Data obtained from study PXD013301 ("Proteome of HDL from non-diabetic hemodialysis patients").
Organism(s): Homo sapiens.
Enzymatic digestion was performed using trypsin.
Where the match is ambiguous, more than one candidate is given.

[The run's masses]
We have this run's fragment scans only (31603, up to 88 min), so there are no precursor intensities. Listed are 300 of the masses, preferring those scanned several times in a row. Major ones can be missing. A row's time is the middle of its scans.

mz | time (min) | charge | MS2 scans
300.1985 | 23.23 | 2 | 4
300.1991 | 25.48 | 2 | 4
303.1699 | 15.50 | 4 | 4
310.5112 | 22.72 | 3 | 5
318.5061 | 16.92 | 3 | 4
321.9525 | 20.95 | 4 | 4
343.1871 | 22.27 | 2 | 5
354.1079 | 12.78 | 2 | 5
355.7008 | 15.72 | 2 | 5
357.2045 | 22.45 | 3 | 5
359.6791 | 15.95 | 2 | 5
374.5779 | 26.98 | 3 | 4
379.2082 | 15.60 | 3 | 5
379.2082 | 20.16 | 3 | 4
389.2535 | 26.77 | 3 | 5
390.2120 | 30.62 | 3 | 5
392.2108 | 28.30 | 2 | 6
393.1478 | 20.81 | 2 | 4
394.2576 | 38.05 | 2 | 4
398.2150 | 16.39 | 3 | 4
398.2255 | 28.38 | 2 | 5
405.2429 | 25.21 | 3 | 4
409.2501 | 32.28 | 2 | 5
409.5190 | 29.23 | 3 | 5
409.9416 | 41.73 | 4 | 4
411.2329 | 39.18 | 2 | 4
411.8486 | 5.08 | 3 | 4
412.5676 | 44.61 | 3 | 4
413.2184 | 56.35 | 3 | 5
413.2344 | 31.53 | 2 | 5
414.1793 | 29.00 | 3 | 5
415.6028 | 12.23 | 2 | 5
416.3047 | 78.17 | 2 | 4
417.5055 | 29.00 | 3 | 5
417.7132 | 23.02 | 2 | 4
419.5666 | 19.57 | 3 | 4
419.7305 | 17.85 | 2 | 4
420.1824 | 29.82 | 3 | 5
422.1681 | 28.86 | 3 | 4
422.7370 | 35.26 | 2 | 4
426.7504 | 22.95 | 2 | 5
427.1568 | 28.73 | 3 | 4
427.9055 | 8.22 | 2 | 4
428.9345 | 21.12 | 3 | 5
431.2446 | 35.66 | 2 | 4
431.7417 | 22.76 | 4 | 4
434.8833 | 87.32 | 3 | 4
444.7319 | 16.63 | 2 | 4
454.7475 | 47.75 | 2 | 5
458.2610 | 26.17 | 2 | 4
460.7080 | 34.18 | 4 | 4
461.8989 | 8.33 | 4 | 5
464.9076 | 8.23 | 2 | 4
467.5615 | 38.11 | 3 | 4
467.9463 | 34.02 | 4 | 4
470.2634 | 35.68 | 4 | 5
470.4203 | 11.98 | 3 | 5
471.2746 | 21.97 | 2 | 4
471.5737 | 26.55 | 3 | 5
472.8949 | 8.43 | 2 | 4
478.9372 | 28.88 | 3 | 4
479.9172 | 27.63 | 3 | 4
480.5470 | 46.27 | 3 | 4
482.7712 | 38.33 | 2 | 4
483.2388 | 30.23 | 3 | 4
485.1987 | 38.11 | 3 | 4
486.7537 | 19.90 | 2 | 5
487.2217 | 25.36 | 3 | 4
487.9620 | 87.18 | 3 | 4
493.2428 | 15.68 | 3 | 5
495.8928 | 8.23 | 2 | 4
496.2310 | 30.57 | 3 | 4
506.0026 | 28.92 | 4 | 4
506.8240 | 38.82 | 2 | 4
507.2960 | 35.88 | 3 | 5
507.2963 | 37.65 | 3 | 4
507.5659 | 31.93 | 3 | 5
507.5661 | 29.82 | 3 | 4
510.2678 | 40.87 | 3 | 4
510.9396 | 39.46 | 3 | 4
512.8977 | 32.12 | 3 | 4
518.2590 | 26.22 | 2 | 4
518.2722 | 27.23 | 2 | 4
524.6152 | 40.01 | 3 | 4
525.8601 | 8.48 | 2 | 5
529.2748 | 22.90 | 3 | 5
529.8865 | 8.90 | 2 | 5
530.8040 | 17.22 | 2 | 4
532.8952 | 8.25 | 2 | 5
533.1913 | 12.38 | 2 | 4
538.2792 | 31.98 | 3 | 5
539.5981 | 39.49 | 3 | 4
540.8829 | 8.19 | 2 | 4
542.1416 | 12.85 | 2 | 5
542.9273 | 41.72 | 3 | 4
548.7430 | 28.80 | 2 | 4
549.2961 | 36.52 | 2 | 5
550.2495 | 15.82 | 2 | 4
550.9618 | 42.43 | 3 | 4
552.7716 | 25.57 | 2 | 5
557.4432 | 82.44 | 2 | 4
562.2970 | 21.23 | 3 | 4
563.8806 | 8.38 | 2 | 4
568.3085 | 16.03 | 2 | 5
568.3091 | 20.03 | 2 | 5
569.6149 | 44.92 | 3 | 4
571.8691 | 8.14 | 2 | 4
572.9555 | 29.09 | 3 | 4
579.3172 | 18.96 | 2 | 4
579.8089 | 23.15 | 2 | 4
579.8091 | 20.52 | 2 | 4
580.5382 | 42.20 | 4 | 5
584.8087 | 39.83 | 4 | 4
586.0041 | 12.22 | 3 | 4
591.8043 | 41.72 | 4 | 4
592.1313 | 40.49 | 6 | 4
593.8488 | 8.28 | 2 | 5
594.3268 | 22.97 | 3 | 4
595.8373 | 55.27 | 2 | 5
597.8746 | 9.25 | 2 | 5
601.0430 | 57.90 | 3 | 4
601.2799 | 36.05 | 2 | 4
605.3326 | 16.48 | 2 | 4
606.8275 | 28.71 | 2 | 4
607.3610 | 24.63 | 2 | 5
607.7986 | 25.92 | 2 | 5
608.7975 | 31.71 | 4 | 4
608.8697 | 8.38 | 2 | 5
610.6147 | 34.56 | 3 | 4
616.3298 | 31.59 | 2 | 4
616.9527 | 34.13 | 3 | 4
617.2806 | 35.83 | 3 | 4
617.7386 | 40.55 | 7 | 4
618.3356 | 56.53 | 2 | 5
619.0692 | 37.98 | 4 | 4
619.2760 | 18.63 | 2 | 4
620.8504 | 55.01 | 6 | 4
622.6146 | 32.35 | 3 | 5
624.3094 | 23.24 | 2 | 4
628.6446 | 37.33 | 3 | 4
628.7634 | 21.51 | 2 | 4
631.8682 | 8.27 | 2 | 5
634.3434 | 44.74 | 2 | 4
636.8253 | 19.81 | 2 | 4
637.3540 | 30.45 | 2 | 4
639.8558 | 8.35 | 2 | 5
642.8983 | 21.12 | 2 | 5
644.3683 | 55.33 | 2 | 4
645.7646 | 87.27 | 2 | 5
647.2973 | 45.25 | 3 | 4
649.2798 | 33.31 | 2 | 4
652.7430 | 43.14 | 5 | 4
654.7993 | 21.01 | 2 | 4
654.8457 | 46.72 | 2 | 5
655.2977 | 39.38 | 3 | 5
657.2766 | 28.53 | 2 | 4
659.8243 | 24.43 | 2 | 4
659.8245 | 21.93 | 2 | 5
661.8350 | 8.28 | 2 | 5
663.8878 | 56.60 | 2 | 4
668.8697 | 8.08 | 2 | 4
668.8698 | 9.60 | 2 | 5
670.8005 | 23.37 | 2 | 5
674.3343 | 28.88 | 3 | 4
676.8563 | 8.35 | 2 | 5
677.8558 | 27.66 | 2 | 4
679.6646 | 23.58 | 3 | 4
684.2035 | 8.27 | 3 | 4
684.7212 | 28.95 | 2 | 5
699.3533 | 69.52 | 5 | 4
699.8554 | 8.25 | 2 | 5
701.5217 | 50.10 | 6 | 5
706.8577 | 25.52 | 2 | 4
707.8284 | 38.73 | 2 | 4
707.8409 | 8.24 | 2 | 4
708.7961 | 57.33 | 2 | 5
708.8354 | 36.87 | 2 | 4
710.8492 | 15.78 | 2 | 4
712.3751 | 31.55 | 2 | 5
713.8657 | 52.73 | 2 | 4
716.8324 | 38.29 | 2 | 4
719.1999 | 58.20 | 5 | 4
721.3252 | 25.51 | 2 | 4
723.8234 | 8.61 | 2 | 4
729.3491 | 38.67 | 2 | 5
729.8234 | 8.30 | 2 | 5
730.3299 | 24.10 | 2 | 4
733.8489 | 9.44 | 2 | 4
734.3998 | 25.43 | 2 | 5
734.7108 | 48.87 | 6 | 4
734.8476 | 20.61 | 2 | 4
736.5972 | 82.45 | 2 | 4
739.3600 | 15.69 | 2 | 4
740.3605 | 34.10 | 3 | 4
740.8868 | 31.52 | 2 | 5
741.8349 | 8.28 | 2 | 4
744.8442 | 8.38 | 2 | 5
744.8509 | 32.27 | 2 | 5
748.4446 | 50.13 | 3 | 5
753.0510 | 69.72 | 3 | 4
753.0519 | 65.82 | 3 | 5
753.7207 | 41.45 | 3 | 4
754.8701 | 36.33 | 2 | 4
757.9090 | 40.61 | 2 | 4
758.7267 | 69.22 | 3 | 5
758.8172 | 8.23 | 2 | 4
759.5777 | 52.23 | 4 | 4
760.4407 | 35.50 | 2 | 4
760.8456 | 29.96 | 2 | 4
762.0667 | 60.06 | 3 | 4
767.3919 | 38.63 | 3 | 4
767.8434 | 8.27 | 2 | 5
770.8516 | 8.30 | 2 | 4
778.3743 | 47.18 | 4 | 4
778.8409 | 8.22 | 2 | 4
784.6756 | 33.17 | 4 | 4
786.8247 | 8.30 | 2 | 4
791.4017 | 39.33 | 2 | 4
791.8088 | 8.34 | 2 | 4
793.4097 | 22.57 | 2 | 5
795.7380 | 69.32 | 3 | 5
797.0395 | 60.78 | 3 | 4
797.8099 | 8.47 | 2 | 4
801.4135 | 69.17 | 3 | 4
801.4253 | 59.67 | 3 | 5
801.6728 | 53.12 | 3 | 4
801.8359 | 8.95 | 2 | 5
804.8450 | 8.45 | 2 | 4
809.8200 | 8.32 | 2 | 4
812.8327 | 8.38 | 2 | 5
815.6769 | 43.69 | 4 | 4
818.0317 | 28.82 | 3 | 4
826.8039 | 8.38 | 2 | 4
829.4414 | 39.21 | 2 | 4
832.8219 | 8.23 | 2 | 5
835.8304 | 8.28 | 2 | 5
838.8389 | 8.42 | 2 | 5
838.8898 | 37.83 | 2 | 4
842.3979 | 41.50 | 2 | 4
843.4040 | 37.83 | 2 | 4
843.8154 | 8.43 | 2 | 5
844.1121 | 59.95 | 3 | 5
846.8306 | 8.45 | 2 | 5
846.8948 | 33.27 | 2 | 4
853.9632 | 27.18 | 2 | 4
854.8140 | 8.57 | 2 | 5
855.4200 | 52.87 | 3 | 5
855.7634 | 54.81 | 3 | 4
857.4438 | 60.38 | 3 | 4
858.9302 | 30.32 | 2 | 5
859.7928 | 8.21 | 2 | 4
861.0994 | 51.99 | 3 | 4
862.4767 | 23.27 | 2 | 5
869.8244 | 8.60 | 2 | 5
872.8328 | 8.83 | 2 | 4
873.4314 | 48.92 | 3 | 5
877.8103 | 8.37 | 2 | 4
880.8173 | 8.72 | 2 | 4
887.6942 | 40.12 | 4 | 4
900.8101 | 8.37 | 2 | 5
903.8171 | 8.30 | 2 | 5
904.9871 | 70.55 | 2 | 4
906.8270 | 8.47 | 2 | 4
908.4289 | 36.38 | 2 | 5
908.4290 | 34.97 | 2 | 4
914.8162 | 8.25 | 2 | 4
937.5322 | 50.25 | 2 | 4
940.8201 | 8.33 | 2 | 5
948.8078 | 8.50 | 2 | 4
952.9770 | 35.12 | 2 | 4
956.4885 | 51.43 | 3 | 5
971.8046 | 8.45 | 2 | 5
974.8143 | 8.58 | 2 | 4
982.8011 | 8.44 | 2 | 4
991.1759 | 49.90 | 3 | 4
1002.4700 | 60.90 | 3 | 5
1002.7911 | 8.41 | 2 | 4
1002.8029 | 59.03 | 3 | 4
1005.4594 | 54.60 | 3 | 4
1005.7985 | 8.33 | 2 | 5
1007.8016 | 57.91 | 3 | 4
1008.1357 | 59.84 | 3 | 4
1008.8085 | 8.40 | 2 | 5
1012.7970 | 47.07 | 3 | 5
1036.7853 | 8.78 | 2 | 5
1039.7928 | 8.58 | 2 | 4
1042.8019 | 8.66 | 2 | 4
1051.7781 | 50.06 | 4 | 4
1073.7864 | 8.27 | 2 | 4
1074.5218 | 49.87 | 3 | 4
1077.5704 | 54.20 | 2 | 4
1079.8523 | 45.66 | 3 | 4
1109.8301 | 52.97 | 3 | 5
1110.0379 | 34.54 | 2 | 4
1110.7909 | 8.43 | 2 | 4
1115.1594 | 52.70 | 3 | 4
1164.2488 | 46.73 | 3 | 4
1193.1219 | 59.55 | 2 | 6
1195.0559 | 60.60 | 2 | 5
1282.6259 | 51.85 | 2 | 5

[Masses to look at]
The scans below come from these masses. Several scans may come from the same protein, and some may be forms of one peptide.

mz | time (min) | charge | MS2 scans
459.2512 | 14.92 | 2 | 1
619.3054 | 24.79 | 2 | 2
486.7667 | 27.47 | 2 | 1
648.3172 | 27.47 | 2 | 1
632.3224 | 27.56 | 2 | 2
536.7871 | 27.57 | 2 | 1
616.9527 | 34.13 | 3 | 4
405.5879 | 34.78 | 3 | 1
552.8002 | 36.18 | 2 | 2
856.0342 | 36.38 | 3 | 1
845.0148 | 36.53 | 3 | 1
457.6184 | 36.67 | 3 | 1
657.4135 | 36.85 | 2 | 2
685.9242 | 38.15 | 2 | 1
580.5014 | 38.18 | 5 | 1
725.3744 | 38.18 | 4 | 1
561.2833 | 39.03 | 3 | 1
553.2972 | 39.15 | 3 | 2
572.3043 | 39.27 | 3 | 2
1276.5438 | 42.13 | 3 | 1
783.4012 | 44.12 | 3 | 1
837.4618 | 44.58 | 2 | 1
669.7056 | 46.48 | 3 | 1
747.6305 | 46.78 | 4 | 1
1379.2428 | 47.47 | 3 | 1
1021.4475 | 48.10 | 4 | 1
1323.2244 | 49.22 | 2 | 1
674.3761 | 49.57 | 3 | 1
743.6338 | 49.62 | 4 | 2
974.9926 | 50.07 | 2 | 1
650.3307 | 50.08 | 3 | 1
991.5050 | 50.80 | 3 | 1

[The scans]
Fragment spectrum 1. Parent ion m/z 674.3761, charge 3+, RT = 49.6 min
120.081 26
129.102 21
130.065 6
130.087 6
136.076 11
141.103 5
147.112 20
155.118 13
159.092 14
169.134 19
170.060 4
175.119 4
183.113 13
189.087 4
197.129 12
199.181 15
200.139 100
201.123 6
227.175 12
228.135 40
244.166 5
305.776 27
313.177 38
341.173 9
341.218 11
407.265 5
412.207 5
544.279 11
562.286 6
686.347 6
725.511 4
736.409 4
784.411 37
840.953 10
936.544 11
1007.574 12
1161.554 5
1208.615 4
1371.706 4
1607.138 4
Assigned peaks: 120.081 Imm-F; 129.102 y1-H2O+; 130.087 y1-NH3+; 136.076 Imm-Y; 147.112 y1+; 159.092 Imm-W; 169.134 internal-PV-CO; 183.113 internal-SL-H2O; 197.129 internal-PV; 199.181 internal-II-CO; 200.139 a2+; 201.123 internal-SL; 227.175 internal-II; 228.135 b2+; 341.218 b3+; 407.265 y3+; 562.286 y4-NH3+; 686.347 y10++; 784.411 y12++; 840.953 y13++; 1208.615 y9+; 1371.706 y10+
Putative peptide: NIILPVYDKSLWD[Carbamidomethyl]FLK (confidence 0.20); else NIILPVYDK[Carbamidomethyl]SLWDFLK (confidence 0.15); else NIILPVYD[Carbamidomethyl]KSLWDFLK (confidence 0.05)

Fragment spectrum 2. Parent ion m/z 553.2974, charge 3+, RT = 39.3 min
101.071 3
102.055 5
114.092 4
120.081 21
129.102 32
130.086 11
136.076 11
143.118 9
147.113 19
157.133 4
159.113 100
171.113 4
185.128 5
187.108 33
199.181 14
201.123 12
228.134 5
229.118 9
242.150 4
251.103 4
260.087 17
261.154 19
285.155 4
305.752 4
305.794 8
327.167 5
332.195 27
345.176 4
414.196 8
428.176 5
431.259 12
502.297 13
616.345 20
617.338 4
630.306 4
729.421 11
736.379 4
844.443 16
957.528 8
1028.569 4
Assigned peaks: 129.102 y1-H2O+; 130.086 y1-NH3+; 143.118 internal-GI-CO; 147.113 y1+; 157.133 internal-IA-CO; 159.113 a2+; 171.113 internal-GI; 185.128 internal-IA; 187.108 b2+; 201.123 internal-LD-CO; 228.134 internal-LN; 229.118 internal-LD; 242.150 internal-GIA; 260.087 internal-SDG; 261.154 y2+; 285.155 internal-NAV; 332.195 y3+; 414.196 internal-DLNA; 428.176 b5-H2O+; 431.259 y4+; 502.297 y5+; 616.345 y6+; 630.306 b7+; 729.421 y7+; 736.379 y15++; 844.443 y8+; 957.528 y9+; 1028.569 y10+
Putative peptide: SVSDGIAALDLNAVANK (confidence 0.99)

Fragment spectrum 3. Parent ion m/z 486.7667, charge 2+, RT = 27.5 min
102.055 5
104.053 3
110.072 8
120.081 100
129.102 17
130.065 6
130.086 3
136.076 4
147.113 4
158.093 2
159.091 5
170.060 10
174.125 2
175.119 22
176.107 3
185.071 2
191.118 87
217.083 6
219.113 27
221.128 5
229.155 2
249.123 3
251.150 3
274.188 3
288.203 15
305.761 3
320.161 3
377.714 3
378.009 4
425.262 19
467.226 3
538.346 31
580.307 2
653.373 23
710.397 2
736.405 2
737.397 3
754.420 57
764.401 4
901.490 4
Assigned peaks: 110.072 Imm-H; 120.081 Imm-F; 158.093 y1-NH3+; 175.119 y1+; 191.118 a2+; 217.083 internal-TD; 219.113 b2+; 221.128 internal-FT-CO; 249.123 internal-FT; 251.150 internal-LH; 288.203 y2+; 320.161 b3+; 377.714 y6++; 425.262 y3+; 467.226 internal-TDLH; 538.346 y4+; 653.373 y5+; 736.405 y6-H2O+; 737.397 y6-NH3+; 754.420 y6+; 901.490 y7+
Putative peptide: AFTDLHLR (confidence 0.99)

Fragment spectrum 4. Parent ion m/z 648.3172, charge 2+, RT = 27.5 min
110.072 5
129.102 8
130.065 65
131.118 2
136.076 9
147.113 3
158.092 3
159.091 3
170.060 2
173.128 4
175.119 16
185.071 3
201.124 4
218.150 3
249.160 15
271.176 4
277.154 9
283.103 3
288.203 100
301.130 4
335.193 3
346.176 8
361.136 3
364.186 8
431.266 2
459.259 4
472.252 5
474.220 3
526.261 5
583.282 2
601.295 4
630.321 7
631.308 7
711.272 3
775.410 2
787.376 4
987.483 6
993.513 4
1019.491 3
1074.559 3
Assigned peaks: 110.072 Imm-H; 129.102 y1-H2O+; 136.076 Imm-Y; 147.113 y1+; 159.091 Imm-W; 249.160 a2+; 277.154 b2+; 335.193 y3+; 346.176 b3-H2O+; 364.186 b3+; 459.259 b4-H2O+; 472.252 y4+; 583.282 y5-H2O+; 601.295 y5+; 1019.491 y8+
Putative peptide: IYSLW[Dioxidation]EHSTK (confidence 0.70)

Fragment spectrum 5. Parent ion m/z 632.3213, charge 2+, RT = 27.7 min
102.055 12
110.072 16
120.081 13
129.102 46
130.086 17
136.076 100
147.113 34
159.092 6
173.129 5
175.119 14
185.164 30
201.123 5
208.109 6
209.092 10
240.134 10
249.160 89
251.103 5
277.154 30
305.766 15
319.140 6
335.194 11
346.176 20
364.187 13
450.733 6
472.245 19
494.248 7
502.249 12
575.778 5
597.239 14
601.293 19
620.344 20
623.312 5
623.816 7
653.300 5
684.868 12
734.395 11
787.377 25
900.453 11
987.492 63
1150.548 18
Assigned peaks: 102.055 Imm-E; 110.072 Imm-H; 129.102 y1-H2O+; 130.086 y1-NH3+; 136.076 Imm-Y; 147.113 y1+; 159.092 Imm-W; 173.129 internal-SL-CO; 201.123 internal-SL; 249.160 a2+; 251.103 internal-YS; 277.154 b2+; 335.194 y3+; 346.176 b3-H2O+; 364.187 b3+; 450.733 y7++; 472.245 y4+; 494.248 y8++; 575.778 y9++; 601.293 y5+; 623.312 precursor-H2O++; 623.816 precursor-NH3++; 787.377 y6+; 900.453 y7+; 987.492 y8+; 1150.548 y9+
Putative peptide: IYSLWEHSTK (confidence 0.99)

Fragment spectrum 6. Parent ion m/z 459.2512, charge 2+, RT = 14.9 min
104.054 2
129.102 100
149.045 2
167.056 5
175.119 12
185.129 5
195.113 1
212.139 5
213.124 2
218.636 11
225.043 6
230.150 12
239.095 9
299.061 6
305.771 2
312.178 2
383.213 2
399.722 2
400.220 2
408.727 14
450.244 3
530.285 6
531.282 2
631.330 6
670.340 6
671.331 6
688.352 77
Assigned peaks: 175.119 y1+; 212.139 b2-H2O+; 213.124 b2-NH3+; 230.150 b2+; 312.178 y2+; 383.213 y3+; 399.722 y7-H2O++; 408.727 y7++; 450.244 precursor-H2O++; 530.285 y4+; 631.330 y5+; 670.340 y6-H2O+; 671.331 y6-NH3+; 688.352 y6+
Putative peptide: TKGTFAHR (confidence 0.99)

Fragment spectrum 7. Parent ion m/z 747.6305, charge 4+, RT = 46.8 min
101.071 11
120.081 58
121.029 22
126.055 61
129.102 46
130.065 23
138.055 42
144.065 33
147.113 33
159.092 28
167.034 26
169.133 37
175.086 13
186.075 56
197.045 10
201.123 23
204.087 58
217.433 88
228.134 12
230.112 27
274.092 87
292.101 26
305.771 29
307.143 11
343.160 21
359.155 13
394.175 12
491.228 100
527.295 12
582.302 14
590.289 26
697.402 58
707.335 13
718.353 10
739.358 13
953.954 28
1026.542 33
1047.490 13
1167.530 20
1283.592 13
Assigned peaks: 101.071 Imm-Q; 120.081 Imm-F; 129.102 y1-H2O+; 147.113 y1+; 228.134 b2+; 307.143 y2+; 343.160 b3+; 394.175 y3+; 491.228 y4+; 582.302 internal-PTFHV; 718.353 y6+; 739.358 b7-NH3+
Putative peptide: LNDLNSVLVM[Oxidation]PTFHVPFTDLQVPSC[Carbamidomethyl]K (confidence 0.90)

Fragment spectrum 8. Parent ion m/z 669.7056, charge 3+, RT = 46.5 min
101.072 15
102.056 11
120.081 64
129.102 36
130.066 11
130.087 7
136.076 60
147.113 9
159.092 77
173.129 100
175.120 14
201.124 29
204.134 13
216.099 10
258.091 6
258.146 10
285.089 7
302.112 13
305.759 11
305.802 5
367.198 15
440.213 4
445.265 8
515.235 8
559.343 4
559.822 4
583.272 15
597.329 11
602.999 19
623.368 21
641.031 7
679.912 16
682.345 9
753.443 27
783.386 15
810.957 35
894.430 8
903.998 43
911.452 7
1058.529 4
Assigned peaks: 120.081 Imm-F; 159.092 Imm-W; 173.129 a2+; 175.120 y1+; 201.124 b2+; 258.146 internal-SIG; 302.112 internal-WD; 445.265 y8++; 602.999 y15+++; 623.368 y11++; 679.912 y12++; 753.443 y13++; 810.957 y14++; 903.998 y15++
Putative peptide: SLWDFLKLDVTTSIGRR (confidence 0.90)
Probably co-isolated: QAKEPC[Carbamidomethyl]VESLVSQYFQTVTDYGK (4+), giving 147.113 y1+; 204.134 y2+; 367.198 y3+; 583.272 y5+; 682.345 y6+; 783.386 y7+; 911.452 y8+

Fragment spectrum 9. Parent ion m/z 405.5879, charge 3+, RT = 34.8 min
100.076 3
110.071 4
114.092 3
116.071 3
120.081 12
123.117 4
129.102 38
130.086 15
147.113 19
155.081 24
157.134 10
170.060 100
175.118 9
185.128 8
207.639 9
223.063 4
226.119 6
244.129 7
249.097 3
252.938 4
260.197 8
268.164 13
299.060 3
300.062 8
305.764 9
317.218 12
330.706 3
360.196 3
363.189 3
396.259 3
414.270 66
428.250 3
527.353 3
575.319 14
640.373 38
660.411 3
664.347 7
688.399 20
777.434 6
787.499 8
Assigned peaks: 120.081 Imm-F; 129.102 y1-H2O+; 130.086 y1-NH3+; 147.113 y1+; 155.081 internal-PG; 157.134 a2+; 185.128 b2+; 207.639 y4++; 244.129 internal-DK; 260.197 y2+; 268.164 internal-IPG; 317.218 y3+; 396.259 y4-H2O+; 414.270 y4+; 428.250 b4+; 527.353 y5+; 575.319 b5+; 660.411 a6+; 688.399 b6+; 787.499 y7+
Putative peptide: LADKFIIPGLK (confidence 0.99)

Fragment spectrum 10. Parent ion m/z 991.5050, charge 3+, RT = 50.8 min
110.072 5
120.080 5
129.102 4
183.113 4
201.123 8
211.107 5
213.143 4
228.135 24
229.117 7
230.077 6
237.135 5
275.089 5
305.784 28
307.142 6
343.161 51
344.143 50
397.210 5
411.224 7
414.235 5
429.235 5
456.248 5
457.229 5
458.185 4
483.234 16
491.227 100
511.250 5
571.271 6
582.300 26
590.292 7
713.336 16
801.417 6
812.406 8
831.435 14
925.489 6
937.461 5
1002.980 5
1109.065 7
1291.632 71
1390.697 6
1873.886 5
Assigned peaks: none
Putative peptide: unidentified

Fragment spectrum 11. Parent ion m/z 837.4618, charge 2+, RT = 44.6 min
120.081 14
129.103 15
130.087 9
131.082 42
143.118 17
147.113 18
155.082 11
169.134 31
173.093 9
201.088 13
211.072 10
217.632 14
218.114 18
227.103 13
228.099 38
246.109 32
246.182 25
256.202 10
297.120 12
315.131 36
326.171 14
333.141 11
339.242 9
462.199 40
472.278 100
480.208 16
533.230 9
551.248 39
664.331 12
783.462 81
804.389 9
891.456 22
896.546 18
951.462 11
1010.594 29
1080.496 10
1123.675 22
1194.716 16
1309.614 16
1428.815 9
Assigned peaks: 120.081 Imm-F; 129.103 y1-H2O+; 130.087 y1-NH3+; 131.082 a1+; 147.113 y1+; 218.114 a2+; 227.103 internal-PE; 228.099 b2-H2O+; 246.109 b2+; 246.182 y2+; 315.131 b3-H2O+; 326.171 internal-PEV; 333.141 b3+; 462.199 b4-H2O+; 472.278 y4+; 480.208 b4+; 551.248 b5+; 664.331 b6+; 783.462 y7+; 891.456 b8+; 896.546 y8+; 1010.594 y9+; 1123.675 y10+; 1194.716 y11+; 1428.815 y13+
Putative peptide: [Carbamidomethyl]-TSSFALNLPTLPEVK (confidence 0.75)

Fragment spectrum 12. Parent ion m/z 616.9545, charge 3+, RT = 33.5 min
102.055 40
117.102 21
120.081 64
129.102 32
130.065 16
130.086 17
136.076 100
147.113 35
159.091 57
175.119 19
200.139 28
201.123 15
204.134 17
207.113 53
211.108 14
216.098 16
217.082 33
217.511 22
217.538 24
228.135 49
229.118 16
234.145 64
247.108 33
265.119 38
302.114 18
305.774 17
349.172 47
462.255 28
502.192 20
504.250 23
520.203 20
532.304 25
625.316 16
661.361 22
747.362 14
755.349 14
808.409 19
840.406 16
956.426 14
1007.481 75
Assigned peaks: 102.055 a1+; 129.102 y1-H2O+; 130.086 y1-NH3+; 136.076 Imm-Y; 147.113 y1+; 234.145 y2+; 265.119 a2+; 349.172 y3+; 462.255 y4+; 520.203 b5-H2O+; 625.316 y5+; 840.406 y7+
Putative peptide: EYSGTIASEANTYLN[Deamidated]SK (confidence 0.90)

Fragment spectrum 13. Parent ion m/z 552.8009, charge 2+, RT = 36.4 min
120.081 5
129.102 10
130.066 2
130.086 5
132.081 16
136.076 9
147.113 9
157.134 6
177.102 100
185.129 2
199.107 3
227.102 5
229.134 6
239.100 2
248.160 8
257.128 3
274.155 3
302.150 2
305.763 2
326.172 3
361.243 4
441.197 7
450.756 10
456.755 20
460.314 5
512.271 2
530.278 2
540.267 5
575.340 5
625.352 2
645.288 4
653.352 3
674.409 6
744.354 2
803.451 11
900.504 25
Assigned peaks: 120.081 Imm-F; 129.102 y1-H2O+; 130.086 y1-NH3+; 147.113 y1+; 177.102 a1+; 199.107 internal-PE-CO; 227.102 internal-PE; 248.160 y2+; 274.155 a2+; 302.150 b2+; 326.172 internal-PEV; 361.243 y3+; 441.197 internal-PEVD; 450.756 y8++; 460.314 y4+; 540.267 internal-PEVDV; 575.340 y5+; 645.288 b5+; 653.352 internal-PEVDVL; 674.409 y6+; 744.354 b6+; 803.451 y7+; 900.504 y8+
Putative peptide: [Carbamidomethyl]-FPEVDVLTK (confidence 0.85)

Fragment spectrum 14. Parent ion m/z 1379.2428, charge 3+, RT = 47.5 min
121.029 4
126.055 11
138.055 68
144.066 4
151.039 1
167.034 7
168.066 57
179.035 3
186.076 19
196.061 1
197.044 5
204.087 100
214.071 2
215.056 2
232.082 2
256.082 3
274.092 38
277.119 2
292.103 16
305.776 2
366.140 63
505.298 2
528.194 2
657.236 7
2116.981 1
Assigned peaks: none
Putative peptide: no reliable match

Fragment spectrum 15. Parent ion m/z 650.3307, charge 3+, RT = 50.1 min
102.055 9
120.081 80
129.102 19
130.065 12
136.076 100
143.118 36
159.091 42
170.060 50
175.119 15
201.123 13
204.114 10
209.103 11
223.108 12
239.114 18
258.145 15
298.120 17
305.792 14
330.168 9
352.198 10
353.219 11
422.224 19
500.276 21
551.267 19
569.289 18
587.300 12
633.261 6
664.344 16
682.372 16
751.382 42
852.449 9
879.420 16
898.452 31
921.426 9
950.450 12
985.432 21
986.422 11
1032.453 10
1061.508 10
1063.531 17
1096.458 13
Assigned peaks: 102.055 Imm-E; 120.081 Imm-F; 129.102 y1-H2O+; 136.076 Imm-Y; 143.118 a1+; 159.091 y3-H2O++; 201.123 internal-SL; 258.145 b2+; 330.168 internal-SLE; 353.219 b3-H2O+; 422.224 y4+; 500.276 b4+; 551.267 y5+; 569.289 b5-H2O+; 587.300 b5+; 664.344 y6+; 682.372 b6-H2O+; 751.382 y7+; 898.452 y8+; 1061.508 y9+
Putative peptide: [Carbamidomethyl]-LSLESLTSYFSIESSTK (confidence 0.70)

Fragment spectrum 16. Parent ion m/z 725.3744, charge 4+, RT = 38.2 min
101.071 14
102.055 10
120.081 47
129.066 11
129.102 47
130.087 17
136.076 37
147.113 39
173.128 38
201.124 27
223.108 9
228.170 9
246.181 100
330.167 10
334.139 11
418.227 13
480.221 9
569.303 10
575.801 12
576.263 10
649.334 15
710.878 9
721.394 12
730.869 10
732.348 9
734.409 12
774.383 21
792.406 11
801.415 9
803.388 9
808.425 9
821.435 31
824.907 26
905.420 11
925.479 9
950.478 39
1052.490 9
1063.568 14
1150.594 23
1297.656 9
Assigned peaks: 101.071 a2+; 102.055 Imm-E; 120.081 Imm-F; 129.066 b2+; 129.102 y1-H2O+; 130.087 y1-NH3+; 136.076 Imm-Y; 147.113 y1+; 173.128 internal-LS-CO; 201.124 internal-LS; 228.170 y2-H2O+; 246.181 y2+; 330.167 internal-SLE; 418.227 y4+; 480.221 b5+; 569.303 b11++; 575.801 y11++; 649.334 y12++; 710.878 b14-H2O++; 721.394 b7+; 730.869 y13++; 734.409 y7+; 774.383 y14++; 792.406 b15-H2O++; 801.415 b15++; 808.425 b8+; 821.435 y8+; 824.907 y15++; 950.478 y9+; 1063.568 y10+; 1150.594 y11+; 1297.656 y12+
Putative peptide: GAVDHKLSLESLTSYFSIESSTKGDVK (confidence 0.99)

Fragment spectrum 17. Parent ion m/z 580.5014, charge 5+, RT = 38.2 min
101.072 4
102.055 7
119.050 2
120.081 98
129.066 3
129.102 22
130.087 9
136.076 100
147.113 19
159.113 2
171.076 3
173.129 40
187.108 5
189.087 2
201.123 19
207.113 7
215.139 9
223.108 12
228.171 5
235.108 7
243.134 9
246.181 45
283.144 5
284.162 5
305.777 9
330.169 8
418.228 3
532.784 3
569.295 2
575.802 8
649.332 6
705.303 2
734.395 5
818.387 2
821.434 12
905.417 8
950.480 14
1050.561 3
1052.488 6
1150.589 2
Same neutral mass as scan 16, in a different charge state and at about the same time. Shared peaks include that scan's y2+, y4+, y7+, y8+, y9+, y11+, y11++ and y12++.
Assigned peaks: 101.072 a2+; 102.055 Imm-E; 120.081 Imm-F; 129.066 b2+; 129.102 y1-H2O+; 130.087 y1-NH3+; 136.076 Imm-Y; 147.113 y1+; 171.076 internal-TS-H2O; 173.129 internal-LS-CO; 189.087 internal-TS; 201.123 internal-LS; 207.113 internal-FS-CO; 215.139 internal-LT; 228.171 y2-H2O+; 235.108 internal-FS; 243.134 internal-LE; 246.181 y2+; 418.228 y4+; 569.295 b11++; 575.802 y11++; 649.332 y12++; 734.395 y7+; 821.434 y8+; 950.480 y9+; 1050.561 b10+; 1150.589 y11+
Putative peptide: GAVDHKLSLESLTSYFSIESSTKGDVK (confidence 0.90)

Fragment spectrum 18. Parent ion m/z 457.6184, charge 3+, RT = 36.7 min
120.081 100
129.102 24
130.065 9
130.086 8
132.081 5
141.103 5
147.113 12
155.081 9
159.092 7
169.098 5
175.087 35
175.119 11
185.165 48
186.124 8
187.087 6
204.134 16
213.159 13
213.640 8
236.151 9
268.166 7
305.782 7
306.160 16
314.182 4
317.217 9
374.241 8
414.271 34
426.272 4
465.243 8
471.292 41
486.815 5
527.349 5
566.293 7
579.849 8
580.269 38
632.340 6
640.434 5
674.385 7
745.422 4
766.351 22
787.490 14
Compared with scan 9, this peptide measures about 156.09 Da heavier. Recurring here: scan 9's y1+, y3+, y4+ and y5+.
Assigned peaks: 120.081 Imm-F; 129.102 y1-H2O+; 130.086 y1-NH3+; 147.113 y1+; 155.081 internal-PG; 185.165 a2+; 213.159 b2+; 268.166 internal-IPG; 317.217 y3+; 374.241 internal-FII; 414.271 y4+; 471.292 internal-FIIP; 486.815 y8++; 527.349 y5+; 579.849 y10++; 640.434 y6+
Putative peptide: VLADK[Carbamidomethyl]FIIPGLK (confidence 0.55); else VLADKFIIPGLK[Carbamidomethyl] (confidence 0.05)

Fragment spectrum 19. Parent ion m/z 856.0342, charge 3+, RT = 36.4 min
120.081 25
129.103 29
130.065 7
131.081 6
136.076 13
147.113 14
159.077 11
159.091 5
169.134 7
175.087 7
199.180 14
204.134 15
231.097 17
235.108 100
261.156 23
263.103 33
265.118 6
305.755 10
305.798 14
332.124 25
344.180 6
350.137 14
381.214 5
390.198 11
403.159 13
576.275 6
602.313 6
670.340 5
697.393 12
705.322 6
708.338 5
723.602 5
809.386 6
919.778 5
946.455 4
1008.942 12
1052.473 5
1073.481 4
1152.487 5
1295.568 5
Assigned peaks: 120.081 Imm-F; 129.103 y1-H2O+; 131.081 internal-SA-CO; 136.076 Imm-Y; 147.113 y1+; 159.077 internal-SA; 159.091 Imm-W; 204.134 y2+; 235.108 a2+; 263.103 b2+; 332.124 b3-H2O+; 350.137 b3+; 390.198 y3+; 403.159 b4-H2O+; 576.275 y4+; 705.322 y5+; 946.455 y7+; 1008.942 y16++; 1073.481 y17++; 1152.487 y19++; 1295.568 y10+
Putative peptide: DFSAEYEEDGKYEGLQEWE[Carbamidomethyl]GK (confidence 0.70)

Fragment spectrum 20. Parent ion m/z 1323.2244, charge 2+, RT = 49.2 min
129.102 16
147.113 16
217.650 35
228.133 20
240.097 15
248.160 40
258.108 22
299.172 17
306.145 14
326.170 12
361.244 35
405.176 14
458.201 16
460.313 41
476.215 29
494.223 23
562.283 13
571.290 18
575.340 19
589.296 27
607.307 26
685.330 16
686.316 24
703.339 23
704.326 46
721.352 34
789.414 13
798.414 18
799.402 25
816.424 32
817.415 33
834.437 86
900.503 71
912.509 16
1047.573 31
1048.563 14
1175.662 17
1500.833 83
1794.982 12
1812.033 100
Compared with scan 13, this peptide measures about 1540.85 Da heavier. The peaks in common include that scan's y1+, y2+, y3+, y4+, y5+ and y8+.
Assigned peaks: 129.102 y1-H2O+; 147.113 y1+; 228.133 internal-LN; 248.160 y2+; 258.108 b3-H2O+; 299.172 internal-ALN; 306.145 internal-SFA; 326.170 internal-PEV; 361.244 y3+; 405.176 b4-H2O+; 460.313 y4+; 476.215 b5-H2O+; 494.223 b5+; 575.340 y5+; 589.296 b6-H2O+; 607.307 b6+; 703.339 b7-H2O+; 704.326 b7-NH3+; 721.352 b7+; 816.424 b8-H2O+; 817.415 b8-NH3+; 834.437 b8+; 900.503 y8+; 1047.573 y9+; 1175.662 y10+; 1500.833 y13+; 1794.982 y16-NH3+
Putative peptide: TSSFALNLPTLPEVKFPEVDVLTK (confidence 0.99)

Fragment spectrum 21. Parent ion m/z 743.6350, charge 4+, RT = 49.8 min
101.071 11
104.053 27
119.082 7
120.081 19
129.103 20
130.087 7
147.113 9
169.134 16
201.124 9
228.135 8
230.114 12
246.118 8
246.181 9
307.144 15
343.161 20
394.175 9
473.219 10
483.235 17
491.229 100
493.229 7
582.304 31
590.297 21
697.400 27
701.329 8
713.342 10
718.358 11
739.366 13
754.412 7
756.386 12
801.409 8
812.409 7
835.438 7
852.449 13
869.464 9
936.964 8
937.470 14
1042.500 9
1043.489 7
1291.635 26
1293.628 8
Against scan 7, this peptide measures about 15.98 Da lighter. Recurring here: that scan's b2+, b3+, y1+, y2+, y3+, y4+ and y6+.
Assigned peaks: 101.071 Imm-Q; 104.053 Imm-M; 120.081 Imm-F; 129.103 y1-H2O+; 130.087 y1-NH3+; 147.113 y1+; 228.135 b2+; 246.118 y4++; 307.144 y2+; 343.161 b3+; 394.175 y3+; 473.219 y4-H2O+; 483.235 internal-PTFH; 491.229 y4+; 582.304 internal-PTFHV; 590.297 y5+; 701.329 y6-NH3+; 718.358 y6+; 756.386 b7+; 801.409 y21+++; 852.449 b8-NH3+; 869.464 b8+; 936.964 y16++; 937.470 y16++ isotope; 1291.635 y11+
Putative peptide: LNDLNSVLVMPTFHVPFTDLQVPSC[Carbamidomethyl]K (confidence 0.99)

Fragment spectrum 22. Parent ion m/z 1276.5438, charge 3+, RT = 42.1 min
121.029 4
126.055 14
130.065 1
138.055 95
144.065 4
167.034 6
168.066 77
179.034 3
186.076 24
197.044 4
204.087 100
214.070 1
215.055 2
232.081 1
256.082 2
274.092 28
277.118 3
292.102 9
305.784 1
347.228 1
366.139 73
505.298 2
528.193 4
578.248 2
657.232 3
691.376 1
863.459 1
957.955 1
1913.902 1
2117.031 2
Assigned peaks: 138.055 oxonium HexNAc fragment; 144.065 oxonium HexNAc fragment; 168.066 oxonium HexNAc-2H2O; 186.076 oxonium HexNAc-H2O; 204.087 oxonium HexNAc; 274.092 oxonium NeuAc-H2O; 277.118 b2+; 292.102 oxonium NeuAc; 347.228 y3+; 366.139 oxonium HexHexNAc; 505.298 y5+; 528.193 oxonium Hex2HexNAc; 578.248 b5+; 657.232 oxonium HexHexNAcNeuAc; 691.376 y6+; 863.459 y8+; 1913.902 Y0+; 2117.031 Y1+
Putative peptide: FEVDSPVYN[Glycan:HexNAc4Hex5NeuAc1]ATWSASLK (confidence 0.90)

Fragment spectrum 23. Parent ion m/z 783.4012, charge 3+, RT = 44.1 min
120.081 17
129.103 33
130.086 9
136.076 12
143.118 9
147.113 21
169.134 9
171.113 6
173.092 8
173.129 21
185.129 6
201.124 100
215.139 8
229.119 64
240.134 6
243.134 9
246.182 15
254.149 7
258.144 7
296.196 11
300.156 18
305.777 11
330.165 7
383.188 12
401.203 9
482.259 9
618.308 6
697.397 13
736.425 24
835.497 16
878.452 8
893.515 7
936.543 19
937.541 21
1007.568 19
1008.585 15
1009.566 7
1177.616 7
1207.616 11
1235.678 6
Assigned peaks: 120.081 Imm-F; 129.103 y1-H2O+; 130.086 y1-NH3+; 136.076 Imm-Y; 147.113 y1+; 173.129 a2+; 201.124 b2+; 246.182 y2+; 296.196 b3-H2O+; 330.165 internal-SLE; 401.203 y4-NH3+; 878.452 y8+; 1207.616 y11+
Putative peptide: LSLESLTSYFSIESSTK[Carbamidomethyl]GDVK (confidence 0.25); else LSLESLTSYFSIESSTKGD[Carbamidomethyl]VK (confidence 0.10)

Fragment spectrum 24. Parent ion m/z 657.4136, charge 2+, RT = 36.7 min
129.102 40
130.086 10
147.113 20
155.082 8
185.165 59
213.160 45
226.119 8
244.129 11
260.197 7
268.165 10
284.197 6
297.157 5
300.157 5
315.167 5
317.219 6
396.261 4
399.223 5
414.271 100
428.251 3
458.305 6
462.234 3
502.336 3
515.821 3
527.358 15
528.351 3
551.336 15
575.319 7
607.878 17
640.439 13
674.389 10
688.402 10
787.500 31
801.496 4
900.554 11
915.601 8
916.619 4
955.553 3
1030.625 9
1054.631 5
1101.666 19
Relative to scan 9, this peptide measures about 99.07 Da heavier. The peaks in common include scan 9's y1+, y2+, y3+, y4+, y5+ and y7+. Moved by the same mass: that scan's b2+ to 284.197 (b3+ here), b5+ to 674.389 (b6+ here).
Assigned peaks: 129.102 y1-H2O+; 130.086 y1-NH3+; 147.113 y1+; 155.082 internal-PG; 185.165 a2+; 213.160 b2+; 244.129 internal-DK; 260.197 y2+; 268.165 internal-IPG; 284.197 b3+; 300.157 internal-LAD; 315.167 internal-ADK; 317.219 y3+; 396.261 y4-H2O+; 399.223 b4+; 414.271 y4+; 428.251 internal-LADK; 458.305 y8++; 462.234 internal-ADKF; 502.336 internal-KFII; 515.821 y9++; 527.358 y5+; 551.336 y10++; 607.878 y11++; 640.439 y6+; 674.389 b6+; 787.500 y7+; 900.554 b8+; 915.601 y8+; 1030.625 y9+; 1054.631 b10+; 1101.666 y10+
Putative peptide: VLADKFIIPGLK (confidence 0.99)

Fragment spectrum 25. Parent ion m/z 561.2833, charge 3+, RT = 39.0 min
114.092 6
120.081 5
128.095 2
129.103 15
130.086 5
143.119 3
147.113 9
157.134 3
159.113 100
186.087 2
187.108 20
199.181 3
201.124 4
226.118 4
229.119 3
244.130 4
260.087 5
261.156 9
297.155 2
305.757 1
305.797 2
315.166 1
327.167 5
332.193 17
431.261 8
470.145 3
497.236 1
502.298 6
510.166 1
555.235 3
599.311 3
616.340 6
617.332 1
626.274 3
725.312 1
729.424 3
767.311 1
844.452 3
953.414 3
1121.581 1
Relative to scan 2, this peptide measures about 23.96 Da heavier. Recurring here: scan 2's y1+, y2+, y3+, y4+, y5+, y6+, y7+ and y8+.
Assigned peaks: 129.103 y1-H2O+; 130.086 y1-NH3+; 147.113 y1+; 159.113 a2+; 186.087 internal-NA; 187.108 b2+; 201.124 internal-LD-CO; 229.119 internal-LD; 244.130 y2-NH3+; 261.156 y2+; 315.166 y3-NH3+; 332.193 y3+; 431.261 y4+; 470.145 b5+; 502.298 y5+; 599.311 y6-NH3+; 616.340 y6+; 729.424 y7+; 844.452 y8+; 953.414 b10+
Putative peptide: SVSDGIAALDLNAVANK + an aluminium ion in place of three protons (+23.958 Da) (site open) (confidence 0.90)

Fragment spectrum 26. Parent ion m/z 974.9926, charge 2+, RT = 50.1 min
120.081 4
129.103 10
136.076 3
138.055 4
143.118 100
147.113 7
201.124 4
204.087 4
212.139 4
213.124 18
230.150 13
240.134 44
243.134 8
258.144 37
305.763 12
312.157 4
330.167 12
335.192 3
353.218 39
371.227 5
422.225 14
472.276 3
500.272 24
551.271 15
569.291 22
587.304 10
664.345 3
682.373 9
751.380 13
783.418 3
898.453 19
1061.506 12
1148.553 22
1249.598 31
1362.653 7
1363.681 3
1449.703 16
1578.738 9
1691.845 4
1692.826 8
Assigned peaks: 120.081 Imm-F; 129.103 y1-H2O+; 136.076 Imm-Y; 143.118 a1+; 147.113 y1+; 201.124 internal-SL; 230.150 a2+; 240.134 b2-H2O+; 243.134 internal-LE; 258.144 b2+; 312.157 internal-SLE-H2O; 330.167 internal-SLE; 335.192 y3+; 353.218 b3-H2O+; 371.227 b3+; 422.225 y4+; 472.276 a4+; 500.272 b4+; 551.271 y5+; 569.291 b5-H2O+; 587.304 b5+; 664.345 y6+; 682.373 b6-H2O+; 751.380 y7+; 783.418 b7-H2O+; 898.453 y8+; 1061.506 y9+; 1148.553 y10+; 1249.598 y11+; 1362.653 y12+; 1449.703 y13+; 1578.738 y14+; 1691.845 y15+
Putative peptide: [Carbamidomethyl]-LSLESLTSYFSIESSTK (confidence 0.70)

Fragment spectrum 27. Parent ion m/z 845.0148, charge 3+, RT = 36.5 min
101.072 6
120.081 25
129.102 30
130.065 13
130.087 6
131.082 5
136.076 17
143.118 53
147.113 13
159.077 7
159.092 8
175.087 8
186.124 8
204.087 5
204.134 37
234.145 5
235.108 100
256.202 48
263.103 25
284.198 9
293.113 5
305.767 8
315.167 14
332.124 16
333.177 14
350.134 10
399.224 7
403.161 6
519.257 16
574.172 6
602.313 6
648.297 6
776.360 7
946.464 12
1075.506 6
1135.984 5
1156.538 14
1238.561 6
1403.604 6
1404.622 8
Assigned peaks: 101.072 Imm-Q; 120.081 Imm-F; 129.102 y1-H2O+; 130.087 y1-NH3+; 131.082 internal-SA-CO; 136.076 Imm-Y; 147.113 y1+; 159.077 internal-SA; 159.092 Imm-W; 186.124 y2-H2O+; 204.134 y2+; 235.108 a2+; 263.103 b2+; 293.113 internal-YE; 315.167 y3-H2O+; 332.124 b3-H2O+; 333.177 y3+; 350.134 b3+; 403.161 b4-H2O+; 519.257 y4+; 574.172 b5+; 648.297 y5+; 776.360 y6+; 946.464 y8+; 1075.506 y9+; 1238.561 y10+
Putative peptide: DFSAEYEEDGKYEGLQEWEGK, carrying an aluminium ion in place of three protons (+23.958 Da) at an undetermined site (confidence 0.90)

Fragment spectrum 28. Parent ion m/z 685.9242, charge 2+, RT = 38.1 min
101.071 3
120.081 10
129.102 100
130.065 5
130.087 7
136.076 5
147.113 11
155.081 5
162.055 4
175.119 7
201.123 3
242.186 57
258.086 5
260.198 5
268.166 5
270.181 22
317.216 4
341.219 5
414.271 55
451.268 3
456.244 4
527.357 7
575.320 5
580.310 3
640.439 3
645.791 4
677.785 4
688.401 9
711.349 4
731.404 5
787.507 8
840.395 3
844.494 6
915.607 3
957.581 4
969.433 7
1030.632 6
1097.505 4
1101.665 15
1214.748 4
Compared with scan 24, this peptide measures about 57.02 Da heavier. Shared peaks include that scan's y3+, y4+, y5+, y6+, y7+, y8+, y9+ and y10+. Moved by the same mass: that scan's b2+ to 270.181, b3+ to 341.219, b4+ to 456.244, b6+ to 731.404, b8+ to 957.581.
Assigned peaks: 120.081 Imm-F; 129.102 a1+; 130.087 y1-NH3+; 147.113 y1+; 155.081 internal-PG; 242.186 a2+; 260.198 y2+; 268.166 internal-IPG; 270.181 b2+; 317.216 y3+; 341.219 b3+; 414.271 y4+; 456.244 b4+; 527.357 y5+; 640.439 y6+; 731.404 b6+; 787.507 y7+; 844.494 b7+; 915.607 y8+; 957.581 b8+; 1030.632 y9+; 1101.665 y10+; 1214.748 y11+
Putative peptide: [Carbamidomethyl]-VLADKFIIPGLK (confidence 0.90)

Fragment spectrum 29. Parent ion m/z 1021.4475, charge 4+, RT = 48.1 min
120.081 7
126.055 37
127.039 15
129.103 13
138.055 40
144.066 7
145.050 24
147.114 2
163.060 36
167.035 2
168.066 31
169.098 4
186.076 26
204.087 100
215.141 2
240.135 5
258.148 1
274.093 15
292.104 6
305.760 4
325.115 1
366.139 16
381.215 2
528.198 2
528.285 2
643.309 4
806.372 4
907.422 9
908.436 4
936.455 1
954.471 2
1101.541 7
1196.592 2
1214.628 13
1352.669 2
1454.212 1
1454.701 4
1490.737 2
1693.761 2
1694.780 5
Assigned peaks: 120.081 Imm-F; 129.103 y1-H2O+; 138.055 oxonium HexNAc fragment; 144.066 oxonium HexNAc fragment; 147.114 y1+; 168.066 oxonium HexNAc-2H2O; 169.098 internal-PA; 186.076 oxonium HexNAc-H2O; 204.087 oxonium HexNAc; 215.141 a2+; 366.139 oxonium HexHexNAc; 381.215 y3+; 528.198 oxonium Hex2HexNAc; 528.285 y4+; 643.309 y5+; 806.372 y6+; 907.422 y7+; 936.455 b8-H2O+; 954.471 b8+; 1101.541 b9+; 1214.628 b10+; 1352.669 Y0++; 1454.212 Y1++; 1454.701 Y1++ isotope
Putative peptide: ELC[Carbamidomethyl]TISHIFIPAMGNITYDFSFK, glycosylated (about 1378 Da of glycan, composition uncertain) (confidence 0.90)

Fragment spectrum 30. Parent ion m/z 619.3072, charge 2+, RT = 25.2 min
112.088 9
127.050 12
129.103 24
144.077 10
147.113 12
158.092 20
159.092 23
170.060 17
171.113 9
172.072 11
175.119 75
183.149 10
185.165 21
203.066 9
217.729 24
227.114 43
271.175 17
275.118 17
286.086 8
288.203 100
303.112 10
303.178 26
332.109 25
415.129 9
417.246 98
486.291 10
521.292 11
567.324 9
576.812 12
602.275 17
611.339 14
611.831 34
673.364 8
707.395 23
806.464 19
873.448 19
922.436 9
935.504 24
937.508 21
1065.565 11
Assigned peaks: 129.103 y1-H2O+; 144.077 a1+; 147.113 y1+; 172.072 b1+; 275.118 a2+; 286.086 b2-NH3+; 303.112 b2+; 415.129 b3-NH3+; 521.292 y5+; 707.395 y7+; 806.464 y8+; 935.504 y9+
Putative peptide: [Carbamidomethyl]-NMEVSVATTTK (confidence 0.55); else NM[Carbamidomethyl]EVSVATTTK (confidence 0.10)

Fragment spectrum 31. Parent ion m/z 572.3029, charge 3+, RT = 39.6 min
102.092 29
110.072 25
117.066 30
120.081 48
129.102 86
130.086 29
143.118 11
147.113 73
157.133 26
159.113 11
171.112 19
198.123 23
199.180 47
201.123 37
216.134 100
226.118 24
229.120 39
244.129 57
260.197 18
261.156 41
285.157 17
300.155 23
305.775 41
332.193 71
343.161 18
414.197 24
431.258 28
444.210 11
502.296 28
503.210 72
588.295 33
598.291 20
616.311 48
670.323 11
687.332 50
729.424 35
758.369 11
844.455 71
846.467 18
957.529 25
Against scan 2, this peptide measures about 57.02 Da heavier. Recurring here: scan 2's y1+, y2+, y3+, y4+, y5+, y7+, y8+ and y9+. Moved by the same mass: scan 2's b2+ to 244.129, b7+ to 687.332.
Assigned peaks: 117.066 a1+; 129.102 y1-H2O+; 130.086 y1-NH3+; 143.118 internal-GI-CO; 147.113 y1+; 171.112 internal-GI; 201.123 internal-LD-CO; 216.134 y4++; 226.118 b2-H2O+; 229.120 internal-LD; 244.129 b2+; 261.156 y2+; 285.157 internal-NAV; 300.155 internal-ALD; 332.193 y3+; 343.161 internal-DLN; 414.197 internal-DLNA; 431.258 y4+; 502.296 y5+; 503.210 b5+; 687.332 b7+; 729.424 y7+; 758.369 b8+; 844.455 y8+; 957.529 y9+
Putative peptide: [Carbamidomethyl]-SVSDGIAALDLNAVANK (confidence 0.70)

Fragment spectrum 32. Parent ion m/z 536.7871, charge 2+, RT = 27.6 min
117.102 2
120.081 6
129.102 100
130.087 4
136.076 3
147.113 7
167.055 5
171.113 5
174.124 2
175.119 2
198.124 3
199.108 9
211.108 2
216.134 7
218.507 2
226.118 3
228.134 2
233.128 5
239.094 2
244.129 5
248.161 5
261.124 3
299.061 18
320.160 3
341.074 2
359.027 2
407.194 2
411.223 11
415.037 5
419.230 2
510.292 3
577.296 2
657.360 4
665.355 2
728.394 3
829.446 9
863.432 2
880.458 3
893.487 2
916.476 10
Assigned peaks: 120.081 Imm-F; 129.102 a1+; 130.087 y1-NH3+; 136.076 Imm-Y; 147.113 y1+; 216.134 a2+; 226.118 b2-H2O+; 244.129 b2+; 248.161 y2+; 320.160 internal-TAF; 407.194 internal-STAF; 411.223 y3+; 419.230 internal-TAFV; 510.292 y4+; 657.360 y5+; 728.394 y6+; 829.446 y7+; 916.476 y8+
Putative peptide: [Carbamidomethyl]-VSTAFVYTK (confidence 0.90)

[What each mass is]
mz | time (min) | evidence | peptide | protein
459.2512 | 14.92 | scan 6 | TKGTFAHR | APOB
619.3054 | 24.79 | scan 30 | [Carbamidomethyl]-NMEVSVATTTK (uncertain) | APOB, if the peptide is right
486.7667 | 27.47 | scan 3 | AFTDLHLR | APOB
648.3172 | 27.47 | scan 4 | IYSLW[Dioxidation]EHSTK (uncertain) | APOB, if the peptide is right
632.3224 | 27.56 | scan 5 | IYSLWEHSTK | APOB
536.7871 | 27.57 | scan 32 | [Carbamidomethyl]-VSTAFVYTK | APOB
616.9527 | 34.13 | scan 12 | EYSGTIASEANTYLN[Deamidated]SK | APOB
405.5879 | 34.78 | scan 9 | LADKFIIPGLK | APOB
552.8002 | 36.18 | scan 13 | [Carbamidomethyl]-FPEVDVLTK | APOB
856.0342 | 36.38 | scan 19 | DFSAEYEEDGKYEGLQEWE[Carbamidomethyl]GK (uncertain) | APOB, if the peptide is right
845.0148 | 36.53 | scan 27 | DFSAEYEEDGKYEGLQEWEGK with an aluminium ion in place of three protons (+23.958 Da); the site is not settled | APOB
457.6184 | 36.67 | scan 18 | VLADK[Carbamidomethyl]FIIPGLK (uncertain) | APOB, if the peptide is right
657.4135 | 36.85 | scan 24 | VLADKFIIPGLK | APOB
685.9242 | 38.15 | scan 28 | [Carbamidomethyl]-VLADKFIIPGLK | APOB
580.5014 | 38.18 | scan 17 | GAVDHKLSLESLTSYFSIESSTKGDVK | APOB
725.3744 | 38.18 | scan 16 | GAVDHKLSLESLTSYFSIESSTKGDVK | APOB
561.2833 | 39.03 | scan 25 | SVSDGIAALDLNAVANK + an aluminium ion in place of three protons (+23.958 Da) (site open) | APOB
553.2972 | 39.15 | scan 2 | SVSDGIAALDLNAVANK | APOB
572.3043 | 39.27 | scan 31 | [Carbamidomethyl]-SVSDGIAALDLNAVANK (uncertain) | APOB, if the peptide is right
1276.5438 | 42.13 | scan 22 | FEVDSPVYN[Glycan:HexNAc4Hex5NeuAc1]ATWSASLK | APOB
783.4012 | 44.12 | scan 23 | LSLESLTSYFSIESSTK[Carbamidomethyl]GDVK (only a guess) | APOB, if the peptide is right
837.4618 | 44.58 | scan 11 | [Carbamidomethyl]-TSSFALNLPTLPEVK (uncertain) | APOB, if the peptide is right
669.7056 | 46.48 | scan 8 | SLWDFLKLDVTTSIGRR | APOB
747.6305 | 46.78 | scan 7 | LNDLNSVLVM[Oxidation]PTFHVPFTDLQVPSC[Carbamidomethyl]K | APOB
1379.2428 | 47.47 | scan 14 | no label | -
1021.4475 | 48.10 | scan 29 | ELC[Carbamidomethyl]TISHIFIPAMGNITYDFSFK plus an N-glycan near 1378 Da; its composition is open | APOB
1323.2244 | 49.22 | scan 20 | TSSFALNLPTLPEVKFPEVDVLTK | APOB
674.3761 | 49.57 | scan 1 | NIILPVYDKSLWD[Carbamidomethyl]FLK (only a guess) | APOB, if the peptide is right
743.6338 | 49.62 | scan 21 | LNDLNSVLVMPTFHVPFTDLQVPSC[Carbamidomethyl]K | APOB
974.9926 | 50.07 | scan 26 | [Carbamidomethyl]-LSLESLTSYFSIESSTK (uncertain) | APOB, if the peptide is right
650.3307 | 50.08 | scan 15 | [Carbamidomethyl]-LSLESLTSYFSIESSTK (uncertain) | APOB, if the peptide is right
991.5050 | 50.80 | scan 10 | no label | -

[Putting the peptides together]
- Scans 2, 3, 5, 6, 7, 8, 9, 12, 13, 16, 17, 20, 21, 22, 24, 25, 27, 28, 29 and 32: 16 peptides of Apolipoprotein B-100 (APOB, P04114). These scans cover residues 3322-3344, 3475-3501, 3508-3524, 3559-3568, 3683-3699, 3704-3712, 3725-3762, 3776-3799, 3830-3846, 3887-3903, 3945-3973 and 3982-3989 of its 4563 residues. Scans 1, 4, 11, 15, 18, 19, 23, 26, 30 and 31 may belong here too.